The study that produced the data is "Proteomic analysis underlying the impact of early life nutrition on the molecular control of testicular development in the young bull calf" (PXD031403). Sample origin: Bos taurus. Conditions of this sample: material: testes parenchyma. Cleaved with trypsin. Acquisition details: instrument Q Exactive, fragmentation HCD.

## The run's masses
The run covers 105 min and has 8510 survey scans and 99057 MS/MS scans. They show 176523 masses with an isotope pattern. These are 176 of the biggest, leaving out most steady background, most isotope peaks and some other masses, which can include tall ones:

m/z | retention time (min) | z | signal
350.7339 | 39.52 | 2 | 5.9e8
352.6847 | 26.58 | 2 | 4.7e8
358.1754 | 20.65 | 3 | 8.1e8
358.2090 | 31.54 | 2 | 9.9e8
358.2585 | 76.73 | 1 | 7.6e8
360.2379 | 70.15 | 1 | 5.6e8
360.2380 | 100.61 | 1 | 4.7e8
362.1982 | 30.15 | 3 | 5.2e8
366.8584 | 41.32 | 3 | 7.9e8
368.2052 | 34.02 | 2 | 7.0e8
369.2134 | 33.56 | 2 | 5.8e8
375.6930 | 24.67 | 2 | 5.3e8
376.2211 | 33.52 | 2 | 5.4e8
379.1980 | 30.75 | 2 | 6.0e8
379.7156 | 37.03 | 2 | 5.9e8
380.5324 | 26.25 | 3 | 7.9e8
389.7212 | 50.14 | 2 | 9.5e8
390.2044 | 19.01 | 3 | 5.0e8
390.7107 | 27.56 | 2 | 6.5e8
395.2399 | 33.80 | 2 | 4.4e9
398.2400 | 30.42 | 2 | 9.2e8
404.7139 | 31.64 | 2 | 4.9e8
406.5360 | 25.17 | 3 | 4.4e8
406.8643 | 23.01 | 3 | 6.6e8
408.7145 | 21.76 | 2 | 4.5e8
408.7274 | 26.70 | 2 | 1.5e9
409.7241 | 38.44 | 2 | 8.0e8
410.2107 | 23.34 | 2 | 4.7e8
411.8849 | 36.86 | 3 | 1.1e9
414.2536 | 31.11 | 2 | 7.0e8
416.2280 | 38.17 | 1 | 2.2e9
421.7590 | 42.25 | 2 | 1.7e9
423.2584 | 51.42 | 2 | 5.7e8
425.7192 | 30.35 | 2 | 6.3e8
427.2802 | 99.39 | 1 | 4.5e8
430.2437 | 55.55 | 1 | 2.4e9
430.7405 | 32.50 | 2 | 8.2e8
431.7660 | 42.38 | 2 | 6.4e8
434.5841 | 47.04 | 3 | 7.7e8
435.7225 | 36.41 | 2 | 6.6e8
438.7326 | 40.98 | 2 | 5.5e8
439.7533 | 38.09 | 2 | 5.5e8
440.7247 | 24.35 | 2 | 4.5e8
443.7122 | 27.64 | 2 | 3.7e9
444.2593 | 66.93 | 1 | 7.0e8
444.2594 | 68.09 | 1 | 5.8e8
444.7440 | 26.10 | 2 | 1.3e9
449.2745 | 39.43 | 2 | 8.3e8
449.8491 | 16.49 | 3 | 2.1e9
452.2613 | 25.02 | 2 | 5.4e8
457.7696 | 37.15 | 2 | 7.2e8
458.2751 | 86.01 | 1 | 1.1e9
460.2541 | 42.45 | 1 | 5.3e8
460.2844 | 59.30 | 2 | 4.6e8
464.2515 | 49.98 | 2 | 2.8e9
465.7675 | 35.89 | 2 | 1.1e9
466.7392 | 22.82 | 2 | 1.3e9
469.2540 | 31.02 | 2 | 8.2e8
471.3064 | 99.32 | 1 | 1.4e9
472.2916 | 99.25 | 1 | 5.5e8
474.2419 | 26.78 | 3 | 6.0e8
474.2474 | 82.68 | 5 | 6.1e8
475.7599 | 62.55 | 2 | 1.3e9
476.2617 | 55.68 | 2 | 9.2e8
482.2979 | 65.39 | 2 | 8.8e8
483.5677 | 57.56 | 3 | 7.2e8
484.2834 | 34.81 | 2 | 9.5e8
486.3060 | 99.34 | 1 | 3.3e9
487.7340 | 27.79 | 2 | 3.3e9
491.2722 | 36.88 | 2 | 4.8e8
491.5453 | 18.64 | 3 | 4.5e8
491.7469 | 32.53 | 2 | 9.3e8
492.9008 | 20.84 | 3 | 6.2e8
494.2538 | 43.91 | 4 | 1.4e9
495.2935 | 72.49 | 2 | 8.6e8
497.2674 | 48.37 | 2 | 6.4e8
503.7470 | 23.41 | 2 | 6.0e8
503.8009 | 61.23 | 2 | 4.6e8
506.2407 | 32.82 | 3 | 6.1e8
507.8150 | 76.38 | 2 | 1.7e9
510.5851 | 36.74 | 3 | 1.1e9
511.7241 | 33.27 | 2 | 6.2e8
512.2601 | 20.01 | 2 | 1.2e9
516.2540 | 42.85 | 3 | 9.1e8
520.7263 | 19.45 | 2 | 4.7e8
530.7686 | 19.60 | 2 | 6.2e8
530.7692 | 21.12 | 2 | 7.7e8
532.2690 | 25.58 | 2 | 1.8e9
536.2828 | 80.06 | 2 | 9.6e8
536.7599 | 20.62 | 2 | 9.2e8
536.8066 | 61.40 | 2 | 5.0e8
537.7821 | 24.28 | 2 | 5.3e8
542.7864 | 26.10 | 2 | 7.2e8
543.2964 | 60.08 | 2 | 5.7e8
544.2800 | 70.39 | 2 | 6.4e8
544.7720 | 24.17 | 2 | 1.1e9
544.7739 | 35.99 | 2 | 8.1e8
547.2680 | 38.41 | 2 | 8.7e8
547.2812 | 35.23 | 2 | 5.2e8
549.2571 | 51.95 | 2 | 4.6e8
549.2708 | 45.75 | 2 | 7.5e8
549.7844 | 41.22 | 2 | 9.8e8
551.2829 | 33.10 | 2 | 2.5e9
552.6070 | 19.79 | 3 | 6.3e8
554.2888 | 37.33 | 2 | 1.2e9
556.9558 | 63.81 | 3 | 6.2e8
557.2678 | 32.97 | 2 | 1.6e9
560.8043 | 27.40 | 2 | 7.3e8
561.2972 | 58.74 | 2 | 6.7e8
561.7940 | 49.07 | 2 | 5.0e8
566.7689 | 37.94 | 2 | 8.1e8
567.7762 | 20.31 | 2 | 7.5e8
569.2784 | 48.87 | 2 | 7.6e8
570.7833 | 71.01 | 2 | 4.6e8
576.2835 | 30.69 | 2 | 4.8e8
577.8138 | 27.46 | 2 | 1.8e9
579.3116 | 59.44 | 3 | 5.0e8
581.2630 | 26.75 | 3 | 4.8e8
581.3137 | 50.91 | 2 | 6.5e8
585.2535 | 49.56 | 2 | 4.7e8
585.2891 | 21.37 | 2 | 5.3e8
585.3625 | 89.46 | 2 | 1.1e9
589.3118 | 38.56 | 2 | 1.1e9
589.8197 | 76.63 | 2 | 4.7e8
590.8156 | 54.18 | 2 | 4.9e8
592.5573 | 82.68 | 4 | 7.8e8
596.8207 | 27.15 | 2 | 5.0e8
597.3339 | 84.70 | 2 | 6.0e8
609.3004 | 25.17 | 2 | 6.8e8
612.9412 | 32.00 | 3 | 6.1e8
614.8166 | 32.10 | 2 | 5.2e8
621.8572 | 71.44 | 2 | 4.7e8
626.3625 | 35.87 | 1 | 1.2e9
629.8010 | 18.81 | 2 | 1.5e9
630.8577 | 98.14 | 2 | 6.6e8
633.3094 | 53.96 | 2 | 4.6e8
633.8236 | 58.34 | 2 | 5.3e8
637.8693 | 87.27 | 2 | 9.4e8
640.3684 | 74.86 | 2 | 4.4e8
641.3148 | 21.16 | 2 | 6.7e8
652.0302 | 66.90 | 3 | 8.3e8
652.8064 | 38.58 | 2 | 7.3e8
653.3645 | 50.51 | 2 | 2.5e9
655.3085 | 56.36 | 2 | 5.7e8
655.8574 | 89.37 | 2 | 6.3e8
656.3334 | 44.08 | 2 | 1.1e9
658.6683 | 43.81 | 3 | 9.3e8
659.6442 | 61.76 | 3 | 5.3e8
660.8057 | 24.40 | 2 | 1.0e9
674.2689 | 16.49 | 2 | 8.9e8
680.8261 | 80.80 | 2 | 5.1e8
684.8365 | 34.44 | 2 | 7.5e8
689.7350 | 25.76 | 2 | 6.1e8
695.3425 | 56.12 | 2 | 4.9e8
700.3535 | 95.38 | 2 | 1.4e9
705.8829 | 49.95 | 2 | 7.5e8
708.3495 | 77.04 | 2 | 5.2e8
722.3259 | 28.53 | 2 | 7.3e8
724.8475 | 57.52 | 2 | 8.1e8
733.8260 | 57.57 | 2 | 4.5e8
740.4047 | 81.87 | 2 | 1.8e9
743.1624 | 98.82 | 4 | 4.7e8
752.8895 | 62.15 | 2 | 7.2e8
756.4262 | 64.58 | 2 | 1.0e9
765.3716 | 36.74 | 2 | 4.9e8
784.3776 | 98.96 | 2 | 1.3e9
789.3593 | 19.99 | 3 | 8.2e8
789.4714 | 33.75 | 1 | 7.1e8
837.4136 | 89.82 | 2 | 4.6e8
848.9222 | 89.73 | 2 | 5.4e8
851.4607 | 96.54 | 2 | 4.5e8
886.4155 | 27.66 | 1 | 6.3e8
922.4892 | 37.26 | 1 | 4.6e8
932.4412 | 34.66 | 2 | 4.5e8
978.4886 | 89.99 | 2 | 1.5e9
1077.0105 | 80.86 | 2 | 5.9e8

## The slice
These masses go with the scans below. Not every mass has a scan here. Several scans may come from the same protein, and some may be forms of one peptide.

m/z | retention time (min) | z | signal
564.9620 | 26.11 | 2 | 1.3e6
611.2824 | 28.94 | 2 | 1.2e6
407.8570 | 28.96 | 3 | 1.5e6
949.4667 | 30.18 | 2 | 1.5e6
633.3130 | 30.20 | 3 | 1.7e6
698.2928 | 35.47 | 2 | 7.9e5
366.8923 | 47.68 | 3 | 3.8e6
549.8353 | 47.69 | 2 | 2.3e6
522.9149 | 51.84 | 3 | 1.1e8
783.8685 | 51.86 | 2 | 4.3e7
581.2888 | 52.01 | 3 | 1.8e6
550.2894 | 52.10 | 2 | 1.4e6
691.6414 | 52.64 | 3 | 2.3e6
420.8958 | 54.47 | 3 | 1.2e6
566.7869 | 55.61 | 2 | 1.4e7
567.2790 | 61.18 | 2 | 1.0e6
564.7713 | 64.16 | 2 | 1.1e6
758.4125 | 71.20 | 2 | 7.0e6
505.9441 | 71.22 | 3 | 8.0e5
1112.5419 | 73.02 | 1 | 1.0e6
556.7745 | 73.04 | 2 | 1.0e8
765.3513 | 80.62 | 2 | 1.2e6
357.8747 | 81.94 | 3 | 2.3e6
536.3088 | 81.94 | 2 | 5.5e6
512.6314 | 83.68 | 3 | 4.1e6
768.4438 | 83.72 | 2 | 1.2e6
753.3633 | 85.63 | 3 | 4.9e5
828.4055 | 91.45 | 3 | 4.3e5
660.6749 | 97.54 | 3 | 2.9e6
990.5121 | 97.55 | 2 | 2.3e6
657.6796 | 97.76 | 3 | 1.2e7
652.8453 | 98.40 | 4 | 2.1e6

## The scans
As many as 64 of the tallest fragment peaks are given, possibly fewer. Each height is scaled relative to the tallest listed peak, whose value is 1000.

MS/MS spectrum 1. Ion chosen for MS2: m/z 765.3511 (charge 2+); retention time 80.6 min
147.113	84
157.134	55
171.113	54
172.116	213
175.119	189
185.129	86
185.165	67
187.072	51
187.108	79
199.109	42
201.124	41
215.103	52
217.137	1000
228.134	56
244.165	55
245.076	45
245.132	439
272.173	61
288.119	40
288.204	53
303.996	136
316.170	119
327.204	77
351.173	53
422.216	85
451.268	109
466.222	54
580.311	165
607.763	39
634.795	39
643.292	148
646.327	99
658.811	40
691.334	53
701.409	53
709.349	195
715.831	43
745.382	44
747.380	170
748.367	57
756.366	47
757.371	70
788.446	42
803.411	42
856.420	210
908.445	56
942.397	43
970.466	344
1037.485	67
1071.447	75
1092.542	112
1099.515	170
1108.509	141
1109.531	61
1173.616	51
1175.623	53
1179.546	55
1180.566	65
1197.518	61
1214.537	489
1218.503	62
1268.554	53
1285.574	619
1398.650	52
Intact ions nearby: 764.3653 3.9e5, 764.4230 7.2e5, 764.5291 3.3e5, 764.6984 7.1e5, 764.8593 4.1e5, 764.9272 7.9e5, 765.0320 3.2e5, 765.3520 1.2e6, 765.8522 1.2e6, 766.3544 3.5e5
Ions assigned: 157.134 = int. LA-CO | 175.119 = y1 | 185.129 = int. LA | 187.072 = int. AN[Deamidated] | 217.137 = a2 | 245.076 = int. N[Deamidated]E | 245.132 = b2 | 288.204 = y2 | 316.170 = b3 | 451.268 = y3 | 580.311 = y4 | 643.292 = y10 2+ | 709.349 = y5 | 856.420 = y6 | 970.466 = y7 | 1099.515 = y8 | 1197.518 = y9-NH3 | 1214.537 = y9 | 1268.554 = y10-NH3 | 1285.574 = y10 | 1398.650 = y11
ID: MLAN[Deamidated]ENFEEYLR
Chance of being right: 0.99
Source protein: Retinol-binding protein 1 (RBP1, P02694)

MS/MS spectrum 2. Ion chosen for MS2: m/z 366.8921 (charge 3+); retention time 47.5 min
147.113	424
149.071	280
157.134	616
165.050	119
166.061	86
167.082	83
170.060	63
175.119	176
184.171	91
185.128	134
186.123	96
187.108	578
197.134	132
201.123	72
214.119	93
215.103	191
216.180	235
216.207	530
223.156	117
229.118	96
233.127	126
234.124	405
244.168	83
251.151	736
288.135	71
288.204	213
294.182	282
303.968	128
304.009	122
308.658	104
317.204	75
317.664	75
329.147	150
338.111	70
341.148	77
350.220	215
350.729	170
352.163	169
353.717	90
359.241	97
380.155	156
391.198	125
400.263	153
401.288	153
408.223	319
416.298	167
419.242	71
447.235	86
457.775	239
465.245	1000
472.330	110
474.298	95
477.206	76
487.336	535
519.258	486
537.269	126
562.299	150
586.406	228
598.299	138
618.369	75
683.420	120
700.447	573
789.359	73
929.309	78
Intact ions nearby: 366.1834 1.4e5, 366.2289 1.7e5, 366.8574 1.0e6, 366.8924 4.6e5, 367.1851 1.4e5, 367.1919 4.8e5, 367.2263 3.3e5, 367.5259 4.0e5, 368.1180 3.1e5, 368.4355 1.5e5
Ions assigned: 147.113 = y1 | 157.134 = a2 | 185.128 = b2 | 244.168 = y4 2+ | 329.147 = int. DVN | 350.729 = y6 2+ | 400.263 = y7 2+ | 416.298 = y3 | 457.775 = y8 2+ | 487.336 = y4 | 586.406 = y5 | 683.420 = y6-NH3 | 700.447 = y6
ID: ALDVNVALRK
Chance of being right: 0.99
Source protein: Retinol-binding protein 1 (RBP1, P02694)
Probably co-isolated: LHVDPENFK (3+), giving 251.151 = b2 | 294.182 = y2 | 350.220 = b3 | 408.223 = y3 | 465.245 = b4 | 537.269 = y4 | 562.299 = b5

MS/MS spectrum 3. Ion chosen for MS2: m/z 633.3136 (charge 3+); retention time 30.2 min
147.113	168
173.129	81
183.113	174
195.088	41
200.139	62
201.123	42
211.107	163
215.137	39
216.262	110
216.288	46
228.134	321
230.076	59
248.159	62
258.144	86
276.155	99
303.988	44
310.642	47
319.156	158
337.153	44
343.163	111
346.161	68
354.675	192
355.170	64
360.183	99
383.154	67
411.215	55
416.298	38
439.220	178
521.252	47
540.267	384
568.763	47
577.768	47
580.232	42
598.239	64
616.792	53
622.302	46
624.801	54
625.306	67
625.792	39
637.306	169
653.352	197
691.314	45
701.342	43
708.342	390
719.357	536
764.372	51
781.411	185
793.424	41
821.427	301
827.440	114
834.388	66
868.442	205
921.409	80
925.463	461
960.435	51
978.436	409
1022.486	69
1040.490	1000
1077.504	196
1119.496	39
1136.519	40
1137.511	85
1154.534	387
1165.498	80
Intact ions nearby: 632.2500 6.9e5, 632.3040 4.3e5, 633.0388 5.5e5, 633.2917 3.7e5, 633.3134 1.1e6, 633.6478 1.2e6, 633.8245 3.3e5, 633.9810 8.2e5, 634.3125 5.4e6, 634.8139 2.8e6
Ions assigned: 147.113 = y1 | 195.088 = b2 | 258.144 = y2-H2O | 276.155 = y2 | 310.642 = b6-NH3 2+ | 319.156 = b6 2+ | 346.161 = y3-NH3 | 354.675 = b7 2+ | 360.183 = y7 2+ | 411.215 = b8 2+ | 521.252 = y5 | 622.302 = y6 | 637.306 = b6 | 691.314 = b7-NH3 | 701.342 = y7-H2O | 708.342 = b7 | 719.357 = y7 | 821.427 = b8 | 834.388 = y8 | 921.409 = y9 | 960.435 = y10-H2O | 978.436 = y10 | 1077.504 = y11
ID: GHVTNQALVGSDPTGTSEK
Chance of being right: 0.99
Source protein: Interferon induced protein 44 (IFI44, A0A3Q1M1V5)
Probably co-isolated: LNDGSQITYEK (2+), giving 228.134 = b2 | 343.163 = b3 | 439.220 = y3 | 540.267 = y4 | 653.352 = y5 | 781.411 = y6 | 868.442 = y7 | 925.463 = y8 | 1040.490 = y9 | 1154.534 = y10

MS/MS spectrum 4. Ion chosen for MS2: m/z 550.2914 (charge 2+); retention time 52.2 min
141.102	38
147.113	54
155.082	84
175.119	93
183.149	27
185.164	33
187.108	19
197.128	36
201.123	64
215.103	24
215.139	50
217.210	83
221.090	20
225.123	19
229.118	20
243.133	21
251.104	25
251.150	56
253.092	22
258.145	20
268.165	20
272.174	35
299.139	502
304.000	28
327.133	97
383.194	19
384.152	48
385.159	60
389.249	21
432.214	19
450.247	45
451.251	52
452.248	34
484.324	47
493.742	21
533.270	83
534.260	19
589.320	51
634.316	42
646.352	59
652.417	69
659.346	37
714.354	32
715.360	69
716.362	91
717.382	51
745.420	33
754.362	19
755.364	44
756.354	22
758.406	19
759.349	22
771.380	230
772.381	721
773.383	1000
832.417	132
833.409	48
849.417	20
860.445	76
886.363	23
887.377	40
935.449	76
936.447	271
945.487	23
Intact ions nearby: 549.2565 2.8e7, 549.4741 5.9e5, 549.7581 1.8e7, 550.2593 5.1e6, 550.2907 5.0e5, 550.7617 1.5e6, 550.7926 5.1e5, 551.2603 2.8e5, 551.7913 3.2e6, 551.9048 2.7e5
Ions assigned: 155.082 = b2 | 175.119 = y1 | 268.165 = b3 | 383.194 = b4 | 432.214 = y4 | 533.270 = y5 | 646.352 = y6 | 717.382 = y7 | 832.417 = y8 | 945.487 = y9
ID: GPIDAITGEAR
Chance of being right: 0.90
Source protein: Plexin-A1 (PLXNA1, E1BFR4)

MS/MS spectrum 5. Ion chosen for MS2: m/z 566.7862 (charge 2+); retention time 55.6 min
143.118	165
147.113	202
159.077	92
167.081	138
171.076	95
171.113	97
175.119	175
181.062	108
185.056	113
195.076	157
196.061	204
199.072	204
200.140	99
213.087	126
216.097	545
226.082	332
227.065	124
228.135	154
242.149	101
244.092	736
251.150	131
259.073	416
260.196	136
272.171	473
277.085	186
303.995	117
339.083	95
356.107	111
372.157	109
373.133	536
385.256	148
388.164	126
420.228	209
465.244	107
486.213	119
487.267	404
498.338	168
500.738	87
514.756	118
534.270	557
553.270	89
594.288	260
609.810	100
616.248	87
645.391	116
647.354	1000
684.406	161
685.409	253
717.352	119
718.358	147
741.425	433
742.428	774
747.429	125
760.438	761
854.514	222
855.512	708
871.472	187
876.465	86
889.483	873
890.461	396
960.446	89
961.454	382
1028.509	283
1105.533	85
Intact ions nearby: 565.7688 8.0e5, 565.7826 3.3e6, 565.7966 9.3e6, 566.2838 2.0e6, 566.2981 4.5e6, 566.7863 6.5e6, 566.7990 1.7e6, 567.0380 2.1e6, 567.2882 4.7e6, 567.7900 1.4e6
Ions assigned: 147.113 = y1 | 200.140 = int. LN-CO | 216.097 = a2 | 226.082 = b2-H2O | 227.065 = b2-NH3 | 228.135 = int. LN | 244.092 = b2 | 260.196 = y2 | 356.107 = b3-NH3 | 373.133 = b3 | 388.164 = int. LNC[Carbamidomethyl] | 420.228 = y3 | 534.270 = y4 | 647.354 = y5 | 760.438 = y6 | 871.472 = y7-H2O | 889.483 = y7
ID: NEEILNC[Carbamidomethyl]LK
Chance of being right: 0.99
Source protein: Glutathione peroxidase 1 (GPX1, P00435)
Probably co-isolated: EM[Oxidation]LGGEIIPR (2+), giving 175.119 = y1 | 272.171 = y2 | 277.085 = b2 | 385.256 = y3 | 498.338 = y4 | 684.406 = y6 | 741.425 = y7 | 854.514 = y8

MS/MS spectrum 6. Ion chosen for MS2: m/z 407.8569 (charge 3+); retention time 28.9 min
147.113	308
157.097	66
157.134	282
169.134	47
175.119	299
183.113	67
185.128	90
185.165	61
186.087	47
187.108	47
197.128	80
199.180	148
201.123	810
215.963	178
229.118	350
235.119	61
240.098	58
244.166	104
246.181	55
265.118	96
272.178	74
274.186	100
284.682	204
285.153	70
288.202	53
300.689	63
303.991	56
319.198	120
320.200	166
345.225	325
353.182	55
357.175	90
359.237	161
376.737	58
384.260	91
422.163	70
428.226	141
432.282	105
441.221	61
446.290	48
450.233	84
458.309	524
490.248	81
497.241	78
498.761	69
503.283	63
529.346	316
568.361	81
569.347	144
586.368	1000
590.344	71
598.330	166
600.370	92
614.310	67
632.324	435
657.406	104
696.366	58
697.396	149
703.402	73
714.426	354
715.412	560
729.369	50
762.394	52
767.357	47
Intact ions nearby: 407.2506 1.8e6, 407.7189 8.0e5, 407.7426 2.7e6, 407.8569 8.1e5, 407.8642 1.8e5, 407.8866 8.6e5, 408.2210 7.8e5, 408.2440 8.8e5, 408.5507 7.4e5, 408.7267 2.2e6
Ions assigned: 147.113 = y1 | 265.118 = a2 | 428.226 = y4 | 598.330 = y6 | 729.369 = y7
ID: YEEAMGLSGHK
Chance of being right: 0.90
Source protein: NFATC2-interacting protein (NFATC2IP, F6QF17)
Probably co-isolated: VGQAVALR (2+), giving 157.097 = b2 | 175.119 = y1 | 288.202 = y2 | 359.237 = y3 | 458.309 = y4 | 529.346 = y5 | 657.406 = y6 | 714.426 = y7

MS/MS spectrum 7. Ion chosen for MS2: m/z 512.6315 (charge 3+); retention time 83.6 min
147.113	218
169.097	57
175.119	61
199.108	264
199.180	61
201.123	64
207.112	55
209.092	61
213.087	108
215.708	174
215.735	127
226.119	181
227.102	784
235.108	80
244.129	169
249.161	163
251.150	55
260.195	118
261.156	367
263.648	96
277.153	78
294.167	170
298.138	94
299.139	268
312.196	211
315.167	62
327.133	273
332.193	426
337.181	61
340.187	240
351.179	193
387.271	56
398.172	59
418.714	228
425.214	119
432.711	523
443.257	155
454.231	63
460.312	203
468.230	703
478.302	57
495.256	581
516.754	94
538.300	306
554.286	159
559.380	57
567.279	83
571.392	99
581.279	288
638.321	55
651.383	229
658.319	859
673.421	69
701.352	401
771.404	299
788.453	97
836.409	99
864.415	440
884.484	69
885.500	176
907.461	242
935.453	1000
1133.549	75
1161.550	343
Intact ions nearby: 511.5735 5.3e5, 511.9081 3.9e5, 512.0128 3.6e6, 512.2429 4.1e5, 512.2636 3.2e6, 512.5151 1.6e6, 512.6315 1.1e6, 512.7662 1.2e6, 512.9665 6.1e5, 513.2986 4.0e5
Ions assigned: 147.113 = y1 | 260.195 = y2 | 425.214 = b4 | 443.257 = y8 2+ | 460.312 = y4 | 538.300 = b5 | 559.380 = y5 | 651.383 = b6 | 673.421 = y6 | 788.453 = y7 | 885.500 = y8
ID: SSLHLIPDNVSLLK
Chance of being right: 0.90
Source protein: NFATC2-interacting protein (NFATC2IP, F6QF17)
Probably co-isolated: RHPYFYAPELLYYANK (4+), giving 261.156 = y2 | 294.167 = b2 | 332.193 = y3 | 495.256 = y4 | 554.286 = b4 | 658.319 = y5 | 701.352 = b5 | 771.404 = y6 | 864.415 = b6 | 884.484 = y7 | 935.453 = b7 | 1161.550 = b9

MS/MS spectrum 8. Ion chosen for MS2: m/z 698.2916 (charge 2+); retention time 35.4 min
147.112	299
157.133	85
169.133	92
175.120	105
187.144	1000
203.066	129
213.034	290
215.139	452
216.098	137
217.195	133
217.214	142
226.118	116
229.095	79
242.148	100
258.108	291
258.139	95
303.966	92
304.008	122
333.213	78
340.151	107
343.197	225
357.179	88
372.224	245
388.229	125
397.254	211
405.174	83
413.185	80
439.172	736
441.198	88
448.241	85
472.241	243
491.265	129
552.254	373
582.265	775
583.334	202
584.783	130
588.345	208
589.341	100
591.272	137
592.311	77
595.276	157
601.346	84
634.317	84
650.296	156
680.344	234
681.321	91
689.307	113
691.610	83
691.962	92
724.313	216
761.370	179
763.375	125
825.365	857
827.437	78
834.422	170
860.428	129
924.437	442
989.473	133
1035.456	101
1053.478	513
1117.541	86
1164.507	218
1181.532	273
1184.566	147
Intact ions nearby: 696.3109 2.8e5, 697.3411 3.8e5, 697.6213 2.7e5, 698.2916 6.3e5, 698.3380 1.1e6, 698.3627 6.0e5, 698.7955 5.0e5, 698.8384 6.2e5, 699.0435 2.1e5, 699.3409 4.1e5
Ions assigned: 147.112 = y1 | 203.066 = b2 | 372.224 = y3 | 650.296 = y5 | 763.375 = y6 | 834.422 = y7
ID: SDEDDALMM[Oxidation]PQK
Chance of being right: 0.50
Could also be: SDEDDALM[Oxidation]MPQK, probability 0.40
Source protein: CD82 antigen (CD82, A0AAA9RU66)
Probably co-isolated: TLQEVTEM[Oxidation]DSVK (2+), giving 215.139 = b2 | 333.213 = y3 | 343.197 = b3 | 448.241 = y4 | 472.241 = b4 | 595.276 = y5 | 724.313 = y6 | 825.365 = y7 | 924.437 = y8 | 1053.478 = y9 | 1181.532 = y10

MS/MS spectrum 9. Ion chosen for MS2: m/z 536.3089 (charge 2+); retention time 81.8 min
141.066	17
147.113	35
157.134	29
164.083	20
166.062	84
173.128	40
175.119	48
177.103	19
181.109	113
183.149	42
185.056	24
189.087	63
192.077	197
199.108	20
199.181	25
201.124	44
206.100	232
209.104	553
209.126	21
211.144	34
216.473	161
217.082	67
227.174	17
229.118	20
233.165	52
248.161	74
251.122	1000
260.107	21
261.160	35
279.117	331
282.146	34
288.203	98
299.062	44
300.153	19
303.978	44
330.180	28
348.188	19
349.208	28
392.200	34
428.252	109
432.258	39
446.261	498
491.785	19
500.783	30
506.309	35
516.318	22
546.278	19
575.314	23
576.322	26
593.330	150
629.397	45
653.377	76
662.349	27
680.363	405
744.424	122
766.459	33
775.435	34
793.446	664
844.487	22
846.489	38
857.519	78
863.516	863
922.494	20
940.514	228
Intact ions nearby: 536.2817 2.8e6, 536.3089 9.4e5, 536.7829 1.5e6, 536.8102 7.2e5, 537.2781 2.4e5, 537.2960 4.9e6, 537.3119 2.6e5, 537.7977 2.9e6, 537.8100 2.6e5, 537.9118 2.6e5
Ions assigned: 175.119 = y1 | 181.109 = a2 | 209.104 = b2 | 288.203 = y2 | 432.258 = y7 2+ | 500.783 = y8 2+ | 506.309 = y4 | 576.322 = int. PLFAF | 653.377 = y5 | 766.459 = y6 | 846.489 = y7-NH3 | 863.516 = y7
ID: AHPLFAFLR
Chance of being right: 0.99
Source protein: Glutathione peroxidase 1 (GPX1, P00435)
Probably co-isolated: MFLSFPTTK (2+), giving 147.113 = y1 | 248.161 = y2 | 279.117 = b2 | 349.208 = y3 | 392.200 = b3 | 446.261 = y4 | 593.330 = y5 | 680.363 = y6 | 793.446 = y7 | 940.514 = y8

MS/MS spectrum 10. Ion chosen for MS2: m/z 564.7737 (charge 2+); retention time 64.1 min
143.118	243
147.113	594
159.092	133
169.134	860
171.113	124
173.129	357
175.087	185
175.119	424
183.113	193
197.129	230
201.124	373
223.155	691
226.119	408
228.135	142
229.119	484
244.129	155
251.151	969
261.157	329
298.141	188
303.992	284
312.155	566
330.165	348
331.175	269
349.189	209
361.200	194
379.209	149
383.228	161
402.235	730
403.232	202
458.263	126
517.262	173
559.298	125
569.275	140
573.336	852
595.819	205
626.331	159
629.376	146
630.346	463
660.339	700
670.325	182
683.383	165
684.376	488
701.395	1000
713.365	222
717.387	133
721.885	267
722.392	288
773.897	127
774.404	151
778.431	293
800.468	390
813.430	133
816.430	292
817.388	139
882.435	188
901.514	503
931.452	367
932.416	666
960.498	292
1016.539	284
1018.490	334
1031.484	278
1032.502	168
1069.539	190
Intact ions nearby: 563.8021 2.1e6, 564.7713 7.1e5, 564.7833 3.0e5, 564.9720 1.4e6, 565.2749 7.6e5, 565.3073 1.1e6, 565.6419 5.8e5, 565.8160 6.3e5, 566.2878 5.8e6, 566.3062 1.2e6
Ions assigned: 147.113 = y1 | 159.092 = imm. W | 169.134 = a2 | 197.129 = b2 | 312.155 = b3 | 331.175 = y2-H2O | 349.189 = y2 | 569.275 = y4 | 670.325 = y5 | 817.388 = y6 | 932.416 = y7 | 1031.484 = y8
ID: PVDFTGYW[Oxidation]K
Chance of being right: 0.90
Source protein: Retinol-binding protein 1 (RBP1, P02694)

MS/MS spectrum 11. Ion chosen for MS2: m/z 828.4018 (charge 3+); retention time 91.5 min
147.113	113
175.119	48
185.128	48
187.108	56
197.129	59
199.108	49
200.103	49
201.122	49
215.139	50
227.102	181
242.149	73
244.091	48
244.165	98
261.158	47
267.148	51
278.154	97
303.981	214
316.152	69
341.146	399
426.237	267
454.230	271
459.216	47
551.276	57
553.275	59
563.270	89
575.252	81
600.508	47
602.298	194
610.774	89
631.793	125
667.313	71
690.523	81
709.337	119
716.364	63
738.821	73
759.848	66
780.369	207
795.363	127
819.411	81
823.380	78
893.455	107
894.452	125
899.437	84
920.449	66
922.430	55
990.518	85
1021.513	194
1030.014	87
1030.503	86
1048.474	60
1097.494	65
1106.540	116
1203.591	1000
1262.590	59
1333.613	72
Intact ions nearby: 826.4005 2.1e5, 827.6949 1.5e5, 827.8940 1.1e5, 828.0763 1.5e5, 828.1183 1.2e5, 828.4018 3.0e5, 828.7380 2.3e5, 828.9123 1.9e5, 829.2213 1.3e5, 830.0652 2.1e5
Ions assigned: 147.113 = y1 | 185.128 = int. AL | 199.108 = int. PE-CO | 200.103 = int. AQ | 227.102 = int. PE | 242.149 = int. GAL | 278.154 = y2 | 602.298 = y12-NH3 2+ | 631.793 = b11 2+ | 667.313 = b12 2+ | 709.337 = y6 | 759.848 = b14 2+ | 780.369 = y7 | 795.363 = b15 2+ | 893.455 = y8 | 894.452 = y8 M+1 | 899.437 = b8 | 1021.513 = y10 | 1203.591 = y12-NH3 | 1262.590 = b11 | 1333.613 = b12
ID: LPEFGHFASFEAQGALANM[Oxidation]AVMK picked at isotope +1
Chance of being right: 0.80
Could also be: LPEFGHFASFEAQGALANMAVM[Oxidation]K picked at isotope +1, probability 0.05
Source protein: Major histocompatibility complex, class II, DR alpha (BOLA-DRA, F6QPB9)

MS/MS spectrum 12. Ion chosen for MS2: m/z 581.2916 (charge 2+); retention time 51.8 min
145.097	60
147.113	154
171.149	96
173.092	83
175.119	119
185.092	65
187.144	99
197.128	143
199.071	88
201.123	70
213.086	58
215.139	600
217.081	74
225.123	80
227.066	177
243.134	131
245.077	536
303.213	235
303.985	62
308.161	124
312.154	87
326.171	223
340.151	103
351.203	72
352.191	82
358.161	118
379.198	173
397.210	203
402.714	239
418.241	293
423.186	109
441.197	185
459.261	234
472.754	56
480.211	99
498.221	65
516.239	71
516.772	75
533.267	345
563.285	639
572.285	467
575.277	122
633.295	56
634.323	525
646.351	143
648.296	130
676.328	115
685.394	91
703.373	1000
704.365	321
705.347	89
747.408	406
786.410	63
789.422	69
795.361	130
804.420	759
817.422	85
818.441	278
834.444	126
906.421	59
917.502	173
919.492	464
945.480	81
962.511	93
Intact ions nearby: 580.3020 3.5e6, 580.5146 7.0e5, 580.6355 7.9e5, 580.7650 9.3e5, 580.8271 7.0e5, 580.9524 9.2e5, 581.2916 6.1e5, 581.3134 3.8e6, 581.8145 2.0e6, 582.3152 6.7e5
Ions assigned: 147.113 = y1 | 187.144 = int. LT-CO | 197.128 = int. LT-H2O | 215.139 = int. LT | 217.081 = a2 | 227.066 = b2-H2O | 245.077 = b2 | 303.213 = y2 | 340.151 = b3-H2O | 352.191 = y6 2+ | 358.161 = b3 | 402.714 = y7 2+ | 418.241 = y3 | 441.197 = b4-H2O | 459.261 = y8 2+ | 498.221 = b5-H2O | 516.772 = y9 2+ | 533.267 = y4 | 572.285 = prec-H2O 2+ | 646.351 = y5 | 703.373 = y6 | 786.410 = y7-H2O | 804.420 = y7 | 917.502 = y8
ID: EDLTGIDDRK
Chance of being right: 0.99
Source protein: Retinol-binding protein 1 (RBP1, P02694)

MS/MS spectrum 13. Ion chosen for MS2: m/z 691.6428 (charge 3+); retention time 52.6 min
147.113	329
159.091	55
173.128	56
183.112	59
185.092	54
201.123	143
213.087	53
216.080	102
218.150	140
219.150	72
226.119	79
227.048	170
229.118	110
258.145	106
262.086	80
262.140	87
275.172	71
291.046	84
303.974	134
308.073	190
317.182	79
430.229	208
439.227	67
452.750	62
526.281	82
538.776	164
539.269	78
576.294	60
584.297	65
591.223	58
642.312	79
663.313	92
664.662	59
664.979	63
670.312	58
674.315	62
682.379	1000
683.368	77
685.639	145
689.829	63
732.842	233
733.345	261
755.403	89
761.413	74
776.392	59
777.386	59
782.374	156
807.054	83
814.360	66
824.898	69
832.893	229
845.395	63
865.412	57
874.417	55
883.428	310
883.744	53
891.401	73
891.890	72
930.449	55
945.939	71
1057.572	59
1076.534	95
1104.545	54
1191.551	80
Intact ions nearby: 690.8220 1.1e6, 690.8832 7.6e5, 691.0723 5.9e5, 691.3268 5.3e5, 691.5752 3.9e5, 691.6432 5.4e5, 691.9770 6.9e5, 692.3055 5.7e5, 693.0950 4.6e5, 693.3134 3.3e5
Ions assigned: 147.113 = y1 | 159.091 = imm. W | 258.145 = y2-NH3 | 275.172 = y2 | 308.073 = b2 | 452.750 = y7 2+ | 538.776 = y9 2+ | 591.223 = b5-H2O | 663.313 = y5 | 670.312 = prec-CH4SO 3+ | 685.639 = prec-H2O 3+ | 732.842 = y12 2+ | 733.345 = y12 2+ M+1 | 776.392 = y6 | 782.374 = y13 2+ | 832.893 = y14 2+ | 874.417 = y15-H2O 2+ | 883.428 = y15 2+ | 1076.534 = y9 | 1191.551 = y10
ID: C[Carbamidomethyl]M[Oxidation]TTVSWDGDKLEC[Carbamidomethyl]VQK
Chance of being right: 0.99
Source protein: Retinol-binding protein 1 (RBP1, P02694)

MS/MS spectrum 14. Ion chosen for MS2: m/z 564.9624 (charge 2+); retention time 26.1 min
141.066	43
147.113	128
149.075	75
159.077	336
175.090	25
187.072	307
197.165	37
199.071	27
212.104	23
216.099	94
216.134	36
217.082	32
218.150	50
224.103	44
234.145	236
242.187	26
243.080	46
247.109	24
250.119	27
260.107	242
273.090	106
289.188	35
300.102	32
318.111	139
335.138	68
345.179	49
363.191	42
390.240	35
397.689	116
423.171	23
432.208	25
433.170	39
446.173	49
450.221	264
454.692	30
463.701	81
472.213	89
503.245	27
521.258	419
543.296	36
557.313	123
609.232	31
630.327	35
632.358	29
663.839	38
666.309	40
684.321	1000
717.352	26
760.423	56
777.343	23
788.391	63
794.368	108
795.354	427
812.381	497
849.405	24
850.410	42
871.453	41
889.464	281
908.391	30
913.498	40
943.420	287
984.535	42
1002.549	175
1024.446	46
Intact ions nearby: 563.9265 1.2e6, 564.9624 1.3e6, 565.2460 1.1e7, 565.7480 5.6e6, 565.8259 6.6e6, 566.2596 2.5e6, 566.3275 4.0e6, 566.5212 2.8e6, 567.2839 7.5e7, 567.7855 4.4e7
Ions assigned: no ion series assigned
ID: unidentified
Some peaks fit a peptide that may have been co-isolated: DAMQYASESK (2+), giving 147.113 = y1 | 187.072 = b2 | 234.145 = y2 | 318.111 = b3 | 446.173 = b4 | 450.221 = y4 | 521.258 = y5 | 609.232 = b5 | 684.321 = y6 | 812.381 = y7 | 943.420 = y8

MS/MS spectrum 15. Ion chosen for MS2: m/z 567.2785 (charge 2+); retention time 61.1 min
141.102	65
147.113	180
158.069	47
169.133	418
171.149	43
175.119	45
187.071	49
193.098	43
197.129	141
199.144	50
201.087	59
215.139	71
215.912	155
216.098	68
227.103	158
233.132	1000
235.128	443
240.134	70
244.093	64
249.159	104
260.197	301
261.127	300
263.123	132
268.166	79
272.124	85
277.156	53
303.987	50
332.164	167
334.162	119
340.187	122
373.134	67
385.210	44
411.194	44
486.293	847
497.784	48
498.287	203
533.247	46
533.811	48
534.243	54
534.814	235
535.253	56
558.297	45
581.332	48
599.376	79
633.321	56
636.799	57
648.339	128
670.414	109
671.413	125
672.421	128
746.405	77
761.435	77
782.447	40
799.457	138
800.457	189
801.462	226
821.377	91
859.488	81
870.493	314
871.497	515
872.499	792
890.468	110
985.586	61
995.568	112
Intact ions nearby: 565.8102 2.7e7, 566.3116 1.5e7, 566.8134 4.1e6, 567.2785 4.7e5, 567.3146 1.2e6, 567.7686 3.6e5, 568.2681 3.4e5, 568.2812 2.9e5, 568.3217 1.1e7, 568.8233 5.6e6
Compared with scan 5, this peptide measures about 0.98 Da heavier. Shared peaks include that scan's b2, b3, y1 and y2. Shifted by that mass: scan 5's y4 to 535.253, y5 to 648.339, y7 to 890.468.
Ions assigned: 147.113 = y1 | 216.098 = a2 | 244.093 = b2 | 260.197 = y2 | 373.134 = b3 | 535.253 = y4 | 648.339 = y5 | 890.468 = y7
ID: NEEILN[Deamidated]C[Carbamidomethyl]LK
Chance of being right: 0.80
Source protein: Glutathione peroxidase 1 (GPX1, P00435), if the peptide is right

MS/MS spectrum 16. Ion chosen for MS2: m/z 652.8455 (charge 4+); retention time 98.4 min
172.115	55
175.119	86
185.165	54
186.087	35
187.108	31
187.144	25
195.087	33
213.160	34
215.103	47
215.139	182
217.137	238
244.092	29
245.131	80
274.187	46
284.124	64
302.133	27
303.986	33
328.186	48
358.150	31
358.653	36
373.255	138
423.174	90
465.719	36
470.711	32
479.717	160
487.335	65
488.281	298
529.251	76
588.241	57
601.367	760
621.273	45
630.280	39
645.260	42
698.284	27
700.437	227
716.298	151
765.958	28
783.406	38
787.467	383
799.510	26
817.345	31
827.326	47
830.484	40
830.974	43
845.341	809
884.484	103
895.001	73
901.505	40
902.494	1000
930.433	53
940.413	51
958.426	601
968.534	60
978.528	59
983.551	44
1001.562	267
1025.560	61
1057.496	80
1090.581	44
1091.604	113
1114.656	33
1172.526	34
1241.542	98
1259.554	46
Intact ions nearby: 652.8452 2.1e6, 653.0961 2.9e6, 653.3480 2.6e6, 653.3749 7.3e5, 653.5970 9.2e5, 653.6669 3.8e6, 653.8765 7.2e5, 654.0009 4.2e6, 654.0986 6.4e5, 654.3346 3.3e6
Ions assigned: 217.137 = a2 | 245.131 = b2 | 487.335 = y4 | 700.437 = y6 | 765.958 = y13 2+ | 799.510 = y7 | 830.484 = y14 2+ | 895.001 = y15 2+ | 968.534 = y16 2+ | 1025.560 = y17 2+
ID: MLANENFEEYLRALDVNVALRK
Chance of being right: 0.90
Source protein: Retinol-binding protein 1 (RBP1, P02694)
Probably co-isolated: GHYTEGAELVDSVLDVVR (3+), giving 175.119 = y1 | 195.087 = b2 | 274.187 = y2 | 358.150 = b3 | 373.255 = y3 | 488.281 = y4 | 588.241 = b5 | 601.367 = y5 | 645.260 = b6 | 716.298 = b7 | 787.467 = y7 | 845.341 = b8 | 902.494 = y8 | 958.426 = b9 | 1001.562 = y9 | 1057.496 = b10 | 1172.526 = b11 | 1259.554 = b12

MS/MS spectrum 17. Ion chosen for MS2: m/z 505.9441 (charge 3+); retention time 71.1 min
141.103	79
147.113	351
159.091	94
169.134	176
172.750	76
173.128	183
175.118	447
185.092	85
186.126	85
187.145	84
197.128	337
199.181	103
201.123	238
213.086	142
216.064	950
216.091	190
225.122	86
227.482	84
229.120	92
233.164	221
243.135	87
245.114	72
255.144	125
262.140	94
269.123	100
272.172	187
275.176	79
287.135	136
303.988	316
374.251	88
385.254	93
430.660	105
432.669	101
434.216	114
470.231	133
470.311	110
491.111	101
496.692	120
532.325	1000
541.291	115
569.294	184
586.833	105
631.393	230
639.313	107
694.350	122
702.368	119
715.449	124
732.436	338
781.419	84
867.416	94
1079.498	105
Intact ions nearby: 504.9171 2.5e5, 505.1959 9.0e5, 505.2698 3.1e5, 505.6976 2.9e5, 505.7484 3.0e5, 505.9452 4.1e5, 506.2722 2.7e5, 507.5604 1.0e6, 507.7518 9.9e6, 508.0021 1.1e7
Ions assigned: 169.134 = a2 | 175.118 = y1 | 197.128 = b2 | 255.144 = y2-NH3 | 272.172 = y2 | 385.254 = y3 | 470.231 = b5 | 532.325 = y4 | 569.294 = b6 | 631.393 = y5 | 732.436 = y6 | 867.416 = b9-H2O
ID: PVTDGVSQTVFLPR
Chance of being right: 0.99
Source protein: Major histocompatibility complex, class II, DR alpha (BOLA-DRA, F6QPB9)

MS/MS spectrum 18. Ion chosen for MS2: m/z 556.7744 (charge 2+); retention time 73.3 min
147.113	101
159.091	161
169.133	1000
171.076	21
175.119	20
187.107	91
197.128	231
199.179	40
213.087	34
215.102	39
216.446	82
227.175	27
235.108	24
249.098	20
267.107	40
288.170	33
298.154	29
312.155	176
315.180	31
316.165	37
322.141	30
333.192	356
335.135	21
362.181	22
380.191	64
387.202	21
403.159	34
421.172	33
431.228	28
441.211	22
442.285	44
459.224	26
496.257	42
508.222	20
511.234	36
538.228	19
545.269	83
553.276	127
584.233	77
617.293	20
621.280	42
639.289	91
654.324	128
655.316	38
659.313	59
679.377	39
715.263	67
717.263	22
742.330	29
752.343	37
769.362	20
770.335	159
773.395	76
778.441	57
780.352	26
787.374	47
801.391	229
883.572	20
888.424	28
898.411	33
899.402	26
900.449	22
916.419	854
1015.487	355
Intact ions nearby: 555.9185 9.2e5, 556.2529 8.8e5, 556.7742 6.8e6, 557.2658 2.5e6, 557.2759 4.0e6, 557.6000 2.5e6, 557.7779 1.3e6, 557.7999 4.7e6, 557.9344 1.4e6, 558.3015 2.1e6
Against scan 10, this peptide measures about 16.00 Da lighter. The peaks in common include scan 10's b2, b3 and y1. Shifted by that mass: scan 10's y2 to 333.192, y4 to 553.276, y5 to 654.324, y6 to 801.391, y7 to 916.419.
Ions assigned: 147.113 = y1 | 159.091 = imm. W | 169.133 = a2 | 187.107 = int. VD-CO | 197.128 = b2 | 215.102 = int. VD | 312.155 = b3 | 315.180 = y2-H2O | 316.165 = y2-NH3 | 322.141 = int. TGY | 333.192 = y2 | 421.172 = int. DFTG | 431.228 = a4 | 441.211 = b4-H2O | 459.224 = b4 | 496.257 = y3 | 508.222 = int. TGYW | 553.276 = y4 | 617.293 = b6 | 654.324 = y5 | 780.352 = b7 | 801.391 = y6 | 898.411 = y7-H2O | 916.419 = y7 | 1015.487 = y8
ID: PVDFTGYWK
Chance of being right: 0.99
Source protein: Retinol-binding protein 1 (RBP1, P02694)
Probably co-isolated: EHIMQMLQNPDWK (3+), giving 267.107 = b2 | 380.191 = b3 | 511.234 = b4 | 545.269 = y4 | 639.289 = b5 | 659.313 = y5 | 770.335 = b6 | 787.374 = y6

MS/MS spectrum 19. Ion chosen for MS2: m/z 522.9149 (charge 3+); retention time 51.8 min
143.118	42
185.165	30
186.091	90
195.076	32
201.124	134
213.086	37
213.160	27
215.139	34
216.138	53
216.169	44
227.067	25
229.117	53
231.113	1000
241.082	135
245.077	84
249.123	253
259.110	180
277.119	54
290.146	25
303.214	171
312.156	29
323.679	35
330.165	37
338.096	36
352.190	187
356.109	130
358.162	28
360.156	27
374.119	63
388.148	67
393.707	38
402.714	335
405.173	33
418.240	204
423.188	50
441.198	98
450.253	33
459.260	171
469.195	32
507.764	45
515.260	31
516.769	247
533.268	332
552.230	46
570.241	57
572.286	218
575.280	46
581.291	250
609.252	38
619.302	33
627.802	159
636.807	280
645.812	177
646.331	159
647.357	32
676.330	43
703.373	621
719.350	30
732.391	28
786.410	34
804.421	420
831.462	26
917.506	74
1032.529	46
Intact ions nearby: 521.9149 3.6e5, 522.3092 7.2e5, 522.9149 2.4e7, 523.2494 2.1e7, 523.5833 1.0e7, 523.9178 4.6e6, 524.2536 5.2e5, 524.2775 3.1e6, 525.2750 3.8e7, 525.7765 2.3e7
Relative to scan 12, this peptide measures about 405.15 Da heavier. Recurring here: that scan's y4, y6, y6 2+, y7, y7 2+, y8, y8 2+ and y9 2+.
Ions assigned: 201.124 = int. DL-CO | 215.139 = int. LT | 227.067 = int. ED-H2O | 229.117 = int. DL | 245.077 = int. ED | 249.123 = a2 | 259.110 = b2-H2O | 277.119 = b2 | 303.214 = y2 | 312.156 = int. DLT-H2O | 323.679 = y5 2+ | 330.165 = int. DLT | 352.190 = y6 2+ | 356.109 = int. EED-H2O | 358.162 = int. EDL | 374.119 = int. EED | 388.148 = b3-H2O | 393.707 = y7-H2O 2+ | 402.714 = y7 2+ | 418.240 = y3 | 450.253 = y8-H2O 2+ | 459.260 = y8 2+ | 507.764 = y9-H2O 2+ | 515.260 = y4-H2O | 516.769 = y9 2+ | 533.268 = y4 | 572.286 = y10-H2O 2+ | 581.291 = y10 2+ | 636.807 = y11-H2O 2+ | 645.812 = y11 2+ | 703.373 = y6 | 719.350 = y12 2+ | 786.410 = y7-H2O | 804.421 = y7 | 917.506 = y8 | 1032.529 = y9
ID: EFEEDLTGIDDRK
Chance of being right: 0.99
Source protein: Retinol-binding protein 1 (RBP1, P02694)

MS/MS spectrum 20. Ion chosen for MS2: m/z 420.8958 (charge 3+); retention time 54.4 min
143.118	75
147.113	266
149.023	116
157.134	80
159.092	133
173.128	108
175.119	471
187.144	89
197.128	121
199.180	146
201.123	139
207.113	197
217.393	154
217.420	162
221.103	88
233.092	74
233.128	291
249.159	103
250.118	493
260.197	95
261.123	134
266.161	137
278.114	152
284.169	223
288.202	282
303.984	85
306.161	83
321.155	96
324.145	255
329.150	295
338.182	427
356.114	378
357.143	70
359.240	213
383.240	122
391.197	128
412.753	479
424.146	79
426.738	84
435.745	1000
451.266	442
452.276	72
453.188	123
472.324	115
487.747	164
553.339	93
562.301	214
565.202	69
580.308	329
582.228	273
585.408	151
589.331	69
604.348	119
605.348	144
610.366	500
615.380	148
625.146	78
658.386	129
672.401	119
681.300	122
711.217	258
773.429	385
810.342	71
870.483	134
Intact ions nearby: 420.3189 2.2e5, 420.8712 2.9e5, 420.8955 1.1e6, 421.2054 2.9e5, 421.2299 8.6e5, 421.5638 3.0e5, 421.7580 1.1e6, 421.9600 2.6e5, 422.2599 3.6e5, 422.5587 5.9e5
Ions assigned: 147.113 = y1 | 250.118 = a2 | 266.161 = y2-H2O | 278.114 = b2 | 284.169 = y2 | 383.240 = y3 | 391.197 = b3 | 435.745 = y8 2+ | 610.366 = y6 | 773.429 = y7 | 870.483 = y8
ID: NYIPYGGLVHK
Chance of being right: 0.99
Source protein: Interferon induced protein 44 (IFI44, A0A3Q1M1V5)
Probably co-isolated: WHEEVEIYR (3+), giving 175.119 = y1 | 324.145 = b2 | 338.182 = y2 | 451.266 = y3 | 453.188 = b3 | 580.308 = y4 | 582.228 = b4 | 681.300 = b5 | 810.342 = b6

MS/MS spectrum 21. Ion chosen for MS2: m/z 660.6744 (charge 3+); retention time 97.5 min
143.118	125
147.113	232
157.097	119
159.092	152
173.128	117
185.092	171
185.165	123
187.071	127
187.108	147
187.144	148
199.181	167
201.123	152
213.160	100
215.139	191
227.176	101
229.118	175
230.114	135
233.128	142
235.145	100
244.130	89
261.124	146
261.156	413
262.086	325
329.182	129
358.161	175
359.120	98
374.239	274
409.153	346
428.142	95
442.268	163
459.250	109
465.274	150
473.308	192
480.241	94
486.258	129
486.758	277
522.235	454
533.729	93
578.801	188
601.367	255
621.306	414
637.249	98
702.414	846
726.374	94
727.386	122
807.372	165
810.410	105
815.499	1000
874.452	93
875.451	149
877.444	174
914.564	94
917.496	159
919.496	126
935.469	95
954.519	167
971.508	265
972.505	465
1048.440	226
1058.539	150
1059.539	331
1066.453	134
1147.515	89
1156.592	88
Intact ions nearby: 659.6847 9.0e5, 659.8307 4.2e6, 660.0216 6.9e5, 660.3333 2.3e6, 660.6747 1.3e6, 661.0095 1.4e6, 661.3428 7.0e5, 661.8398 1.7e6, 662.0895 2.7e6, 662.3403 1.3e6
Ions assigned: 147.113 = y1 | 157.097 = int. VG | 185.165 = int. LV-CO | 187.071 = int. GE | 187.108 = int. SV | 187.144 = int. IT-CO | 213.160 = int. LV | 215.139 = int. IT | 230.114 = int. TQ | 244.130 = y2-NH3 | 261.156 = y2 | 262.086 = b2 | 329.182 = int. TQV | 359.120 = int. GEGD | 374.239 = y3 | 409.153 = b3 | 442.268 = int. VITQ | 473.308 = y4 | 522.235 = b4 | 601.367 = y5 | 621.306 = b5 | 702.414 = y6 | 807.372 = b7 | 815.499 = y7 | 914.564 = y8 | 1048.440 = b10-H2O | 1066.453 = b10 | 1147.515 = b11-H2O
ID: NM[Oxidation]FLVGEGDSVITQVLNK
Chance of being right: 0.99
Source protein: PC4 and SFRS1-interacting protein (PSIP1, Q8MJG1)

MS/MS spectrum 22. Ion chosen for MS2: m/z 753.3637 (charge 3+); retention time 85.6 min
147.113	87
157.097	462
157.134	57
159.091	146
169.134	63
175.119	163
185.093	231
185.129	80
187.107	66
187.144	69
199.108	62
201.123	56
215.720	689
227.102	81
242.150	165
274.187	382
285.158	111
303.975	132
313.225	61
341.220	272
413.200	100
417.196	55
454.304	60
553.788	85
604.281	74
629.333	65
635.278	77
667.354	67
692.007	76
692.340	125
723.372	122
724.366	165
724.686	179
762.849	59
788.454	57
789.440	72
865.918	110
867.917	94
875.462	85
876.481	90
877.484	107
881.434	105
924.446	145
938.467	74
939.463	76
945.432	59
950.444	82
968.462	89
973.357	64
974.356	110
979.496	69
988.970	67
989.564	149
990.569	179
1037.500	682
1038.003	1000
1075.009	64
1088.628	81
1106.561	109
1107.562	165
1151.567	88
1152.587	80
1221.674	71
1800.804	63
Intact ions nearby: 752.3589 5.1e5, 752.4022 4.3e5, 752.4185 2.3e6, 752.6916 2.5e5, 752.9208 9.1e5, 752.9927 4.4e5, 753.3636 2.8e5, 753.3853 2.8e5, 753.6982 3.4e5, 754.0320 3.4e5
Ions assigned: 157.097 = a2 | 175.119 = y1 | 185.093 = b2 | 274.187 = y2 | 604.281 = b11 2+ | 635.278 = y5 | 867.917 = y15 2+ | 881.434 = y7 | 924.446 = y16 2+ | 988.970 = y17 2+ | 1037.500 = y18 2+ | 1038.003 = y18 2+ M+1
ID: SPPELGERPDELGFVMDDVR
Chance of being right: 0.90
Source protein: Plexin-A1 (PLXNA1, E1BFR4)

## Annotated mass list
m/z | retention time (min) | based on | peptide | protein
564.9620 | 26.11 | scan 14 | unassigned | -
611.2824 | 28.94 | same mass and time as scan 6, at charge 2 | YEEAMGLSGHK | NFATC2IP
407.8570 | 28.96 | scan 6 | YEEAMGLSGHK | NFATC2IP
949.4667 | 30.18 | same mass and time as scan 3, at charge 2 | GHVTNQALVGSDPTGTSEK | IFI44
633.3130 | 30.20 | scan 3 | GHVTNQALVGSDPTGTSEK | IFI44
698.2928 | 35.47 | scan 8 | SDEDDALMM[Oxidation]PQK (site uncertain) | CD82
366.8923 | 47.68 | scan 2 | ALDVNVALRK | RBP1
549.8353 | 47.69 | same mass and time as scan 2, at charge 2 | ALDVNVALRK | RBP1
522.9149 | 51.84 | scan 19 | EFEEDLTGIDDRK | RBP1
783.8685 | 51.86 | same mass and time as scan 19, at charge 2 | EFEEDLTGIDDRK | RBP1
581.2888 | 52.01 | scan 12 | EDLTGIDDRK | RBP1
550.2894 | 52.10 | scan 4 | GPIDAITGEAR | PLXNA1
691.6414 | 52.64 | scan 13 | C[Carbamidomethyl]M[Oxidation]TTVSWDGDKLEC[Carbamidomethyl]VQK | RBP1
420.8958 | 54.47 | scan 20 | NYIPYGGLVHK | IFI44
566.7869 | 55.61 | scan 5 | NEEILNC[Carbamidomethyl]LK | GPX1
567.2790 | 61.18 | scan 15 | NEEILN[Deamidated]C[Carbamidomethyl]LK (uncertain) | GPX1, if the peptide is right
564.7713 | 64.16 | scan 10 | PVDFTGYW[Oxidation]K | RBP1
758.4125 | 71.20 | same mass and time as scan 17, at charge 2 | PVTDGVSQTVFLPR | BOLA-DRA
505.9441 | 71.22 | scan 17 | PVTDGVSQTVFLPR | BOLA-DRA
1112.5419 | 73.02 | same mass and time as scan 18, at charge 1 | PVDFTGYWK | RBP1
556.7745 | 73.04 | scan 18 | PVDFTGYWK | RBP1
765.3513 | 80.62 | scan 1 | MLAN[Deamidated]ENFEEYLR | RBP1
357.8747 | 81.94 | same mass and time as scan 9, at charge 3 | AHPLFAFLR | GPX1
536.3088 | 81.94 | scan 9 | AHPLFAFLR | GPX1
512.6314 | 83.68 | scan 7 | SSLHLIPDNVSLLK | NFATC2IP
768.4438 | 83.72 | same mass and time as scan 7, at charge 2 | SSLHLIPDNVSLLK | NFATC2IP
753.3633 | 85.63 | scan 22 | SPPELGERPDELGFVMDDVR | PLXNA1
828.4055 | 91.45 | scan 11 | LPEFGHFASFEAQGALANM[Oxidation]AVMK picked at isotope +1 (site uncertain) | BOLA-DRA
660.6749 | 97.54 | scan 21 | NM[Oxidation]FLVGEGDSVITQVLNK | PSIP1
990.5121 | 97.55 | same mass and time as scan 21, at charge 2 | NM[Oxidation]FLVGEGDSVITQVLNK | PSIP1
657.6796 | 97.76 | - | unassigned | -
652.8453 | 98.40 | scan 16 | MLANENFEEYLRALDVNVALRK | RBP1

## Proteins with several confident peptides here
- Scans 1, 2, 10, 12, 13, 16, 18 and 19: 7 peptides of Retinol-binding protein 1 (RBP1, P02694). These scans cover residues 2-32 and 70-99 of its 135 residues.
- Scans 3 and 20: 2 peptides of Interferon induced protein 44 (IFI44, A0A3Q1M1V5). These scans cover residues 171-181 and 207-225 of its 442 residues.
- Scans 4 and 22: 2 peptides of Plexin-A1 (PLXNA1, E1BFR4). These scans cover residues 1148-1167 and 1508-1518 of its 1929 residues.
- Scans 5 and 9: 2 peptides of Glutathione peroxidase 1 (GPX1, P00435). These scans cover residues 92-100 and 125-133 of its 205 residues. Scan 15 may belong here too.
- Scans 6 and 7: 2 peptides of NFATC2-interacting protein (NFATC2IP, F6QF17). These scans cover residues 131-144 and 376-386 of its 424 residues.
- Scans 11 and 17: 2 peptides of Major histocompatibility complex, class II, DR alpha (BOLA-DRA, F6QPB9). These scans cover residues 87-109 and 169-182 of its 271 residues.